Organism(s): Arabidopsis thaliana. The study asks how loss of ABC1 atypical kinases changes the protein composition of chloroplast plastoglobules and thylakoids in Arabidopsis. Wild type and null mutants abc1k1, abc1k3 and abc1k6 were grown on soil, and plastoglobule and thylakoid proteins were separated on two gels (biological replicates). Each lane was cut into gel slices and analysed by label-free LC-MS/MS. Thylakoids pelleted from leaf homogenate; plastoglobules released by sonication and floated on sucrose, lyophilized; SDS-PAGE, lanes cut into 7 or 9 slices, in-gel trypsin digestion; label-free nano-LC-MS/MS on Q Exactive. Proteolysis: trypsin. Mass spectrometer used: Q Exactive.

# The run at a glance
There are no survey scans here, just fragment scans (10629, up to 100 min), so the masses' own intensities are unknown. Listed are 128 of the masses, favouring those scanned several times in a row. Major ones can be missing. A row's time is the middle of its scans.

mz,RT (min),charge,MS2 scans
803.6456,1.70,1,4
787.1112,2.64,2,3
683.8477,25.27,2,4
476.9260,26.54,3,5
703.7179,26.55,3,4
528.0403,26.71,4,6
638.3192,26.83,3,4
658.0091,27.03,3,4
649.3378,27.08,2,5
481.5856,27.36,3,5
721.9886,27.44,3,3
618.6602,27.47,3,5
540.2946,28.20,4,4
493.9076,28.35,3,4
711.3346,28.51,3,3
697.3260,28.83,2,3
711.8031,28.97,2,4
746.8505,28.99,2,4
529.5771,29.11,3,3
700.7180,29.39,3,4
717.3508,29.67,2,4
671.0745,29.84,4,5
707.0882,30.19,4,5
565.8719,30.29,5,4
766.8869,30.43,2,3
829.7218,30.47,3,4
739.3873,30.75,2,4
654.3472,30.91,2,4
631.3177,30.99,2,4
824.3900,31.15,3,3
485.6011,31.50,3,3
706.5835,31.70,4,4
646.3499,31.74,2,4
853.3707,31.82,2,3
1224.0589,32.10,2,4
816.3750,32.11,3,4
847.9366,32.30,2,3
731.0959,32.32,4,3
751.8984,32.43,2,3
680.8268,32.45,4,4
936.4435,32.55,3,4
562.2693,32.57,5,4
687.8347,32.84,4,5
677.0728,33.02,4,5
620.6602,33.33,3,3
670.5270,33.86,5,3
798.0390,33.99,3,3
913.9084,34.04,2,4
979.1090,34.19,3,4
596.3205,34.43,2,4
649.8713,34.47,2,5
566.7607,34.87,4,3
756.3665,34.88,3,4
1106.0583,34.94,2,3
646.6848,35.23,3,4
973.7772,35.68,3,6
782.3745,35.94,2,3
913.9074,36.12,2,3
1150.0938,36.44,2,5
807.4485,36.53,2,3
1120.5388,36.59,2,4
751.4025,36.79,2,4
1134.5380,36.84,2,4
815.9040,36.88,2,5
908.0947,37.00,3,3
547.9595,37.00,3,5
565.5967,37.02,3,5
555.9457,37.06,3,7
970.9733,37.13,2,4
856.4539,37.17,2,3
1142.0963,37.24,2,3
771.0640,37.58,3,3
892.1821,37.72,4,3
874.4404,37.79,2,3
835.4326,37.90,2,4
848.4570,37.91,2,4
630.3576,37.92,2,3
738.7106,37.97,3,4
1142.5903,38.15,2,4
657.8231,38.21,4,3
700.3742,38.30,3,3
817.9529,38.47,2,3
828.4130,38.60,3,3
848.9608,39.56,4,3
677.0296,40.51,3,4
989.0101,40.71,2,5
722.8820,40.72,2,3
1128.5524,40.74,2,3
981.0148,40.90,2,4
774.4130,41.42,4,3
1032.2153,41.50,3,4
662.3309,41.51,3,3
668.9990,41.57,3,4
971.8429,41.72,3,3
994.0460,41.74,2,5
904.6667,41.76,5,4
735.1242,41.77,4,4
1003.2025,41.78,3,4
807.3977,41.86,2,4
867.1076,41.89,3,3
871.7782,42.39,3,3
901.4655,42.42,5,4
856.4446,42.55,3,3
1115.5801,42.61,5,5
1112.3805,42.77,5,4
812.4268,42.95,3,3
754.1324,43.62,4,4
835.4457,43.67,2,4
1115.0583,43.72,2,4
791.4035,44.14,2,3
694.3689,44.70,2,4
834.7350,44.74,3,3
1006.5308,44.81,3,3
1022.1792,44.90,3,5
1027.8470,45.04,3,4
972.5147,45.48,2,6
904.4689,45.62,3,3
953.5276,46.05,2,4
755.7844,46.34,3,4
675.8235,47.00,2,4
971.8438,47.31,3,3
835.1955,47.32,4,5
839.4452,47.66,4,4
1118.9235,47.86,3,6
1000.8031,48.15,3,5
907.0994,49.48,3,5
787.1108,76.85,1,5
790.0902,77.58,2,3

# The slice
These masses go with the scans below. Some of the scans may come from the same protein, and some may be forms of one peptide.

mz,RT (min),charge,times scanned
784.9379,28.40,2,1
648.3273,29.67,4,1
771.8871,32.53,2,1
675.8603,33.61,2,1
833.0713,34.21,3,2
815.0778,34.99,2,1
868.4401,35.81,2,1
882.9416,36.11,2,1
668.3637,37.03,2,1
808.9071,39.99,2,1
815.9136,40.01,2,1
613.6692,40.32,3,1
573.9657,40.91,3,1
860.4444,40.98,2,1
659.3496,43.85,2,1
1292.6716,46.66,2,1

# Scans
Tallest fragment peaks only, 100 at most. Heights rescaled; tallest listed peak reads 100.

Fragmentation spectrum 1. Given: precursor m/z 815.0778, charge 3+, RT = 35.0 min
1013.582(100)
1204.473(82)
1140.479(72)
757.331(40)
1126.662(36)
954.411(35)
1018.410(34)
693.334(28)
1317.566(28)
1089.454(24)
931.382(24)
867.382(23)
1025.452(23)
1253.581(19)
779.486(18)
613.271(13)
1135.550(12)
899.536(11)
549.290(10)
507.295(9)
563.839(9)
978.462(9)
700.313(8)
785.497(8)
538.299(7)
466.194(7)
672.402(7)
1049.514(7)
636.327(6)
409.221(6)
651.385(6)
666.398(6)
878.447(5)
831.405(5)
Match: AYLKPVLGGNIIDASC[+71.0371]GSGM[+15.9949]FSR
Confidence in the match: strong, 90%
From: Uncharacterized methyltransferase At1g78140, chloroplastic (At1g78140, Q8LBV4)
What each peak is: y3 +FSR at 409.22, y5 +GM[+15.9949] at 613.27, y6 +S at 700.31, y7 +G at 757.33, y8 +C[+71.0371] at 931.38, y8++ at 466.19, y9 +S at 1018.41, y10 +A at 1089.45, y11 +D at 1204.47, y12 +I at 1317.57, b6 at 672.40, b7 +L at 785.50, b9 +GG at 899.54, b10 +N at 1013.58, b10++ at 507.30, b11 +I at 1126.66, b11++ at 563.84, y7-CH4SO at 693.33, y8-CH4SO at 867.38, y9-CH4SO at 954.41, y10-CH4SO at 1025.45, y11-CH4SO at 1140.48, int. PVLGGN at 538.30

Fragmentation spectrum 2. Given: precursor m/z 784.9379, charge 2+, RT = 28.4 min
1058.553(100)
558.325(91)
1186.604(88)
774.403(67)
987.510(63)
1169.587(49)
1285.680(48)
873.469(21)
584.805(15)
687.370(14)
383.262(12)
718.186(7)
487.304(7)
Match: AIVVQANVSEPSQVK
Confidence in the match: very strong, 99%
From: NADPH-dependent aldehyde reductase-like protein, chloroplastic (At3g03980, Q9SQR4)
What each peak is: y5 at 558.33, y6 +E at 687.37, y7 +S at 774.40, y8 +V at 873.47, y9 +N at 987.51, y10 +A at 1058.55, y11 +Q at 1186.60, y12 +V at 1285.68, b4 at 383.26, y11-NH3 at 1169.59, y11-H2O++ at 584.81

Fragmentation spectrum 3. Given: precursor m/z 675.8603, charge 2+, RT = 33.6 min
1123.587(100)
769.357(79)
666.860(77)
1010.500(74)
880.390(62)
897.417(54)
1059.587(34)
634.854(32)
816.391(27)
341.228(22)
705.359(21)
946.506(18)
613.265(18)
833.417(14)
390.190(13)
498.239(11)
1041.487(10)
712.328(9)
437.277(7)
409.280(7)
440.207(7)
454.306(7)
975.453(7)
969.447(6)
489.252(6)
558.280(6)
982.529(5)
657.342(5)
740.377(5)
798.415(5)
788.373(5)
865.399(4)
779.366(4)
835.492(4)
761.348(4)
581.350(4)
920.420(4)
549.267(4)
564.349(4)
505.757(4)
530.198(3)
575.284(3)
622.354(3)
Match: QVLIQGVDM[+15.9949]FGK
Confidence in the match: very strong, 99%
From: Nudix hydrolase 14, chloroplastic (NUDT14, Q9SZ63)
What each peak is: y4 at 498.24, y5 +D at 613.27, y6 +V at 712.33, y7 +G at 769.36, y8 +Q at 897.42, y9 +I at 1010.50, y9++ at 505.76, y10 +L at 1123.59, b4 at 454.31, y5-CH4SO at 549.27, y7-CH4SO at 705.36, y8-CH4SO at 833.42, y8-NH3 at 880.39, y8-H2O++ at 440.21, y9-CH4SO at 946.51, y10-CH4SO at 1059.59, b4-NH3 at 437.28, b5-H2O at 564.35, b6-NH3 at 622.35, precursor-H2O++ at 666.86

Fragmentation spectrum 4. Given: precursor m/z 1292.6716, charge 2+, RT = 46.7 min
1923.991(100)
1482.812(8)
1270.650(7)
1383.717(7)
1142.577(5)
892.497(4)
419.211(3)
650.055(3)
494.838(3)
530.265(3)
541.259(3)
Match: FALSIEPTNEVLQSYAAYVAELR
Confidence in the match: strong, 90%
From: Probable hydroxyacylglutathione hydrolase 2, chloroplastic (GLX2-4, Q8LDW8)
What each peak is: y8 at 892.50, y10 +SY at 1142.58, y11 +Q at 1270.65, y12 +L at 1383.72, y13 +V at 1482.81, y17 at 1923.99

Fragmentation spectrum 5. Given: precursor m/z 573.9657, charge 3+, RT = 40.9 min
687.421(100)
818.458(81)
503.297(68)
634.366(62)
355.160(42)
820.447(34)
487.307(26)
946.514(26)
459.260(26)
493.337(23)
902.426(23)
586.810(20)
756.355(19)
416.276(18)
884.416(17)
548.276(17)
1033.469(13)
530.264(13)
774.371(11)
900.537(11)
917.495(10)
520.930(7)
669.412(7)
Match: LFEGTPEQMLASLQR
Confidence in the match: strong, 90%
From: Probable hydroxyacylglutathione hydrolase 2, chloroplastic (GLX2-4, Q8LDW8)
What each peak is: y4 at 503.30, y6 +LA at 687.42, y7 +M at 818.46, y8 +Q at 946.51, y10++ +PE at 586.81, b5 at 548.28, b7 +PE at 774.37, b8 +Q at 902.43, b9 +M at 1033.47, y6-H2O at 669.41, b5-H2O at 530.26, b7-H2O at 756.36, b8-H2O at 884.42, int. PEQ at 355.16

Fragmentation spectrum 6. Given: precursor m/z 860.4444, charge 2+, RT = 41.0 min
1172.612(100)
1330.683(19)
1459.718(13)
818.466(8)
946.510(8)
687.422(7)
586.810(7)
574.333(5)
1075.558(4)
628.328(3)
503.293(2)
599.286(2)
The same neutral mass as scan 5, at another charge and at about the same time. The peaks in common include scan 5's y4, y6, y7, y8 and y10++.
Match: LFEGTPEQMLASLQR
Confidence in the match: very strong, 99%
From: Probable hydroxyacylglutathione hydrolase 2, chloroplastic (GLX2-4, Q8LDW8)
What each peak is: y4 at 503.29, y5 +A at 574.33, y6 +L at 687.42, y7 +M at 818.47, y8 +Q at 946.51, y9 +E at 1075.56, y10 +P at 1172.61, y10++ at 586.81, y12 +GT at 1330.68, y13 +E at 1459.72, y11-H2O++ at 628.33, int. PEQML at 599.29

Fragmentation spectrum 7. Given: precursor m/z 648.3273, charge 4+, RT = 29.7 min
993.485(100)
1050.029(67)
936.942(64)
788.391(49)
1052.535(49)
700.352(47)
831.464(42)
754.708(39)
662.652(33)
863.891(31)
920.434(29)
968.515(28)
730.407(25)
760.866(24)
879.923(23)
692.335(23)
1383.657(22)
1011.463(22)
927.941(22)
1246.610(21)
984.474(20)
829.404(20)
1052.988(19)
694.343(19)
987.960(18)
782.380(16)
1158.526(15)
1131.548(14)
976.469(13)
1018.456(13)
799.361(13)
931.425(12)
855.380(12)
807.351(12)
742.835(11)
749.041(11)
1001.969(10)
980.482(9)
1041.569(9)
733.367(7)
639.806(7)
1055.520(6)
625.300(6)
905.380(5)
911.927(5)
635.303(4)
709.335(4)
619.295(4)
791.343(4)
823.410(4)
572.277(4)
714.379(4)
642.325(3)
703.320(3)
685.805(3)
Match: NLTYILNTHHHYDHTGGNLELK
Confidence in the match: very strong, 99%
From: Probable hydroxyacylglutathione hydrolase 2, chloroplastic (GLX2-4, Q8LDW8) (or a close relative)
What each peak is: y7 at 730.41, y8 +T at 831.46, y9 +H at 968.52, y11 +YD at 1246.61, y12 +H at 1383.66, y12++ at 692.34, y13++ +H at 760.87, y14++ +H at 829.40, y15++ +T at 879.92, y16++ +N at 936.94, y17++ +L at 993.49, y17+++ at 662.65, y18++ +I at 1050.03, y18+++ at 700.35, y19++ +Y at 1131.55, y19+++ at 754.71, y20+++ +T at 788.39, b17++ at 987.96, y16-H2O++ at 927.94, y17-H2O++ at 984.47, b9-H2O at 1052.54

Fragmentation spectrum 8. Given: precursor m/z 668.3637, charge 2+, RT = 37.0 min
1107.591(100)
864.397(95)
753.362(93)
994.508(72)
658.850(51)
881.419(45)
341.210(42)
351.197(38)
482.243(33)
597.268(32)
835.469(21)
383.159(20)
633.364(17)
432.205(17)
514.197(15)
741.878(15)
Match: QVLIQGVDMFGK selected as M+1
Confidence in the match: very strong, 99%
From: Nudix hydrolase 14, chloroplastic (NUDT14, Q9SZ63)
What each peak is: y3 +FGK at 351.20, y4 +M at 482.24, y5 +D at 597.27, y7 +GV at 753.36, y8 +Q at 881.42, y9 +I at 994.51, y10 +L at 1107.59, y8-NH3 at 864.40, y8-H2O++ at 432.21, b8-H2O at 835.47, precursor-H2O++ at 658.85

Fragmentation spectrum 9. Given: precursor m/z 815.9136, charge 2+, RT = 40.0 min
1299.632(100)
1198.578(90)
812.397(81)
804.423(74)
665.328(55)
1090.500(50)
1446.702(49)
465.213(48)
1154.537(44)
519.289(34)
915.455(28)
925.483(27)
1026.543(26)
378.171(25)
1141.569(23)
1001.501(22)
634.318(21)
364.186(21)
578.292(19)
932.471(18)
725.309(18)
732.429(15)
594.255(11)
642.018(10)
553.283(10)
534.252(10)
Match: AIFTGDTLFSLSC[+71.0371]GK
Confidence in the match: moderate, 70%
From: Probable hydroxyacylglutathione hydrolase 2, chloroplastic (GLX2-4, Q8LDW8), if the peptide is right
What each peak is: y4 at 465.21, y5 +L at 578.29, y6 +S at 665.33, y7 +F at 812.40, y8 +L at 925.48, y9 +T at 1026.54, y10 +D at 1141.57, y11 +G at 1198.58, y12 +T at 1299.63, y13 +F at 1446.70

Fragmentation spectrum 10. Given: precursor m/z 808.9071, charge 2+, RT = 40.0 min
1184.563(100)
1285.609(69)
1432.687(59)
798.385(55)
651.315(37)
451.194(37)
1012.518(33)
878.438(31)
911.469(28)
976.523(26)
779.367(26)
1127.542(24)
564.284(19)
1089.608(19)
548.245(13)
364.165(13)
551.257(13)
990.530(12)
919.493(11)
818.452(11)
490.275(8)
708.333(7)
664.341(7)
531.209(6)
Match: AIFTGDTLFSLSC[+57.0215]GK
Confidence in the match: very strong, 99%
From: Probable hydroxyacylglutathione hydrolase 2, chloroplastic (GLX2-4, Q8LDW8)
What each peak is: y3 +C[+57.0215]GK at 364.17, y4 +S at 451.19, y5 +L at 564.28, y6 +S at 651.32, y7 +F at 798.39, y8 +L at 911.47, y9 +T at 1012.52, y10 +D at 1127.54, y11 +G at 1184.56, y12 +T at 1285.61, y13 +F at 1432.69, b5 at 490.28, y13-NH3++ at 708.33

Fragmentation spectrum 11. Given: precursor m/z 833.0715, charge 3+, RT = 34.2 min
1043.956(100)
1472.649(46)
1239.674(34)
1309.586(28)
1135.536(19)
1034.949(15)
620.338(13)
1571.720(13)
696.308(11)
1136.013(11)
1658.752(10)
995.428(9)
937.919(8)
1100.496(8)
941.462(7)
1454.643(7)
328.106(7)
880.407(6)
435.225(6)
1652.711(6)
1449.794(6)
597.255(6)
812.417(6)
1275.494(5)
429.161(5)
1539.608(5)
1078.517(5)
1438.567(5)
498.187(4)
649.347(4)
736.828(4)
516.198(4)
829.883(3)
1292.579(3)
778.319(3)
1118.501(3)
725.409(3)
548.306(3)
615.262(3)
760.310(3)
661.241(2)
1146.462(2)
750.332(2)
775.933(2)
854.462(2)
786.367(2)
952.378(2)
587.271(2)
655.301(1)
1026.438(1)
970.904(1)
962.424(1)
Match: IIALPDDTSVYC[+71.0371]GHEYTLSNSK
Confidence in the match: strong, 90%
From: Probable hydroxyacylglutathione hydrolase 2, chloroplastic (GLX2-4, Q8LDW8)
What each peak is: y4 at 435.23, y5 +L at 548.31, y6 +T at 649.35, y7 +Y at 812.42, y8 +E at 941.46, y9 +H at 1078.52, y10 +G at 1135.54, y11 +C[+71.0371] at 1309.59, y11++ at 655.30, y12 +Y at 1472.65, y12++ at 736.83, y13 +V at 1571.72, y13++ at 786.37, y14 +S at 1658.75, y14++ at 829.88, y15++ +T at 880.41, y16++ +D at 937.92, y17++ +D at 995.43, y18++ +P at 1043.96, y19++ +L at 1100.50, y20++ +A at 1136.01, y10-NH3 at 1118.50, y11-NH3 at 1292.58, y12-H2O at 1454.64, y18-H2O++ at 1034.95, int. PDDT at 429.16, int. PDDTS at 516.20, int. PDDTSV at 615.26

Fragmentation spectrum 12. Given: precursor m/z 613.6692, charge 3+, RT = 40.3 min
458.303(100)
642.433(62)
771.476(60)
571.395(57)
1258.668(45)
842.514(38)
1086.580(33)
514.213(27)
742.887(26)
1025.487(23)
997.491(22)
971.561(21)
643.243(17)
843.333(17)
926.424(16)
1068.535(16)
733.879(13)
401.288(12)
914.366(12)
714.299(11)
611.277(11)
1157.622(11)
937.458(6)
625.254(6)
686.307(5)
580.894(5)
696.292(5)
Match: ALGIPETADEAEALGIIR
Confidence in the match: very strong, 99%
From: Probable hydroxyacylglutathione hydrolase 2, chloroplastic (GLX2-4, Q8LDW8)
What each peak is: y3 +IIR at 401.29, y5 +LG at 571.40, y6 +A at 642.43, y7 +E at 771.48, y8 +A at 842.51, y9 +E at 971.56, y10 +D at 1086.58, y11 +A at 1157.62, y12 +T at 1258.67, y14++ +PE at 742.89, b10 at 997.49, b11 +A at 1068.54, y14-H2O++ at 733.88, int. PETAD at 514.21

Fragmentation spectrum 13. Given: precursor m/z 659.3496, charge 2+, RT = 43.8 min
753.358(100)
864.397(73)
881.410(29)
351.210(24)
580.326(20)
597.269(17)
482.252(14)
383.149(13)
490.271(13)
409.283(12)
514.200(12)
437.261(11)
Match: [-17.0265]-QVLIQGVDMFGK
Confidence in the match: strong, 90%
From: Nudix hydrolase 14, chloroplastic (NUDT14, Q9SZ63)
What each peak is: y4 at 482.25, y5 +D at 597.27, y7 +GV at 753.36, y8 +Q at 881.41, y8-NH3 at 864.40

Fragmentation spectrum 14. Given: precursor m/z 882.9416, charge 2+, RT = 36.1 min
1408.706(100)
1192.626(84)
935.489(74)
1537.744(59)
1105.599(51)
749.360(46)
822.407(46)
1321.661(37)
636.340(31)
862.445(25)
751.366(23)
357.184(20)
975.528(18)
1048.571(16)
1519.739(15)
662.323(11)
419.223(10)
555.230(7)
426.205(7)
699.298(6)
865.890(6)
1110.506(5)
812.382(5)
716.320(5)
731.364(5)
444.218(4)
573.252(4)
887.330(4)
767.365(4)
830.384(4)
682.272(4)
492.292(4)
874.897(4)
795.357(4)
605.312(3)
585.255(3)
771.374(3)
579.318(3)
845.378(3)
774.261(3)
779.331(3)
Match: NLESESGILADGSMTLK
Confidence in the match: very strong, 99%
From: Nudix hydrolase 14, chloroplastic (NUDT14, Q9SZ63)
What each peak is: y4 at 492.29, y5 +S at 579.32, y6 +G at 636.34, y7 +D at 751.37, y8 +A at 822.41, y9 +L at 935.49, y10 +I at 1048.57, y11 +G at 1105.60, y12 +S at 1192.63, y13 +E at 1321.66, y14 +S at 1408.71, y15 +E at 1537.74, b5 at 573.25, b8 +SGI at 830.38, y15-H2O at 1519.74, b4-H2O at 426.21, b7-H2O at 699.30, b8-H2O at 812.38

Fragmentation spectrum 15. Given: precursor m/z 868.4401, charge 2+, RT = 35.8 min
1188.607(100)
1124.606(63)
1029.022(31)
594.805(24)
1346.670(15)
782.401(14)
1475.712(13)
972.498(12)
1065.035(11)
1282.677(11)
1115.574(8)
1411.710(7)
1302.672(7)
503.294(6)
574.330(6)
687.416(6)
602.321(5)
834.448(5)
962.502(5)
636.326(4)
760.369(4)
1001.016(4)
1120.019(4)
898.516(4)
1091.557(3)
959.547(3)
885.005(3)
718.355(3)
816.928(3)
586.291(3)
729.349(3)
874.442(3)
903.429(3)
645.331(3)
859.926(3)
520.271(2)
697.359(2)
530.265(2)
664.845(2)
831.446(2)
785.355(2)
Compared with scan 5, this peptide measures about 15.99 Da heavier. The peaks in common include that scan's y4 and y6. Shifted by that mass, divided by the ion's charge: scan 5's y7 to 834.45, y8 to 962.50, y10++ to 594.81.
Match: LFEGTPEQM[+15.9949]LASLQR
Confidence in the match: very strong, 99%
From: Probable hydroxyacylglutathione hydrolase 2, chloroplastic (GLX2-4, Q8LDW8)
What each peak is: y4 at 503.29, y5 +A at 574.33, y6 +L at 687.42, y7 +M[+15.9949] at 834.45, y8 +Q at 962.50, y9 +E at 1091.56, y10 +P at 1188.61, y10++ at 594.81, y12 +GT at 1346.67, y13 +E at 1475.71, b6 at 645.33, y8-CH4SO at 898.52, y10-CH4SO at 1124.61, y10-NH3++ at 586.29, y11-H2O++ at 636.33, y12-CH4SO at 1282.68, y13-CH4SO at 1411.71, y13-H2O++ at 729.35, b5-H2O at 530.27, precursor-NH3++ at 859.93

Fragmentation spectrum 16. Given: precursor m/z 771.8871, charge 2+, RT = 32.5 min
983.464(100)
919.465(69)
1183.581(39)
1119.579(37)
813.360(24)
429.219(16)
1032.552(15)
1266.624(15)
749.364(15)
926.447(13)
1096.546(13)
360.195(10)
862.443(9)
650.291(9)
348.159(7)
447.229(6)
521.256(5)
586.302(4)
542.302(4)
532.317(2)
Match: VLM[+15.9949]SIGLYEM[+15.9949]AQR
Confidence in the match: very strong, 99%
From: Nudix hydrolase 14, chloroplastic (NUDT14, Q9SZ63)
What each peak is: y4 at 521.26, y5 +E at 650.29, y6 +Y at 813.36, y7 +L at 926.45, y8 +G at 983.46, y9 +I at 1096.55, y10 +S at 1183.58, b3 +VLM[+15.9949] at 360.20, b4 +S at 447.23, y6-CH4SO at 749.36, y7-CH4SO at 862.44, y8-CH4SO at 919.47, y9-CH4SO at 1032.55, y10-CH4SO at 1119.58, y11-CH4SO at 1266.62, b4-H2O at 429.22, b5-H2O at 542.30, int. LM[+15.9949]S at 348.16

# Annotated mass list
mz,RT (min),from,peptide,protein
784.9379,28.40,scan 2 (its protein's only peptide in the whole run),AIVVQANVSEPSQVK,At3g03980 (rests on one peptide)
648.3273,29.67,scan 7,NLTYILNTHHHYDHTGGNLELK,GLX2-4 (or a close relative)
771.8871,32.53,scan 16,VLM[+15.9949]SIGLYEM[+15.9949]AQR,NUDT14
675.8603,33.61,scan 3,QVLIQGVDM[+15.9949]FGK,NUDT14
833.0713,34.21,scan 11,IIALPDDTSVYC[+71.0371]GHEYTLSNSK,GLX2-4
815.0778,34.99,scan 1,AYLKPVLGGNIIDASC[+71.0371]GSGM[+15.9949]FSR,At1g78140
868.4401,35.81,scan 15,LFEGTPEQM[+15.9949]LASLQR,GLX2-4
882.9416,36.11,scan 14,NLESESGILADGSMTLK,NUDT14
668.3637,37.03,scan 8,QVLIQGVDMFGK selected as M+1,NUDT14
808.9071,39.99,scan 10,AIFTGDTLFSLSC[+57.0215]GK,GLX2-4
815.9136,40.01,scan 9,AIFTGDTLFSLSC[+71.0371]GK (uncertain),"GLX2-4, if the peptide is right"
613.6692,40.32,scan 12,ALGIPETADEAEALGIIR,GLX2-4
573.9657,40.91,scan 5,LFEGTPEQMLASLQR,GLX2-4
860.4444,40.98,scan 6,LFEGTPEQMLASLQR,GLX2-4
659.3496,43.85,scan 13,[-17.0265]-QVLIQGVDMFGK,NUDT14
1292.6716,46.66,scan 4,FALSIEPTNEVLQSYAAYVAELR,GLX2-4

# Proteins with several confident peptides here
- Scans 3, 8, 13, 14 and 16: 3 peptides of Nudix hydrolase 14, chloroplastic (NUDT14, Q9SZ63). These scans cover residues 85-113 and 284-296 of its 309 residues.
- Scans 4, 5, 6, 7, 10, 11, 12 and 15: 6 peptides of Probable hydroxyacylglutathione hydrolase 2, chloroplastic (GLX2-4, Q8LDW8). These scans cover residues 121-142, 201-275 and 306-323 of its 331 residues. 1 of the peptides could also come from a close relative. Scan 9 may belong here too.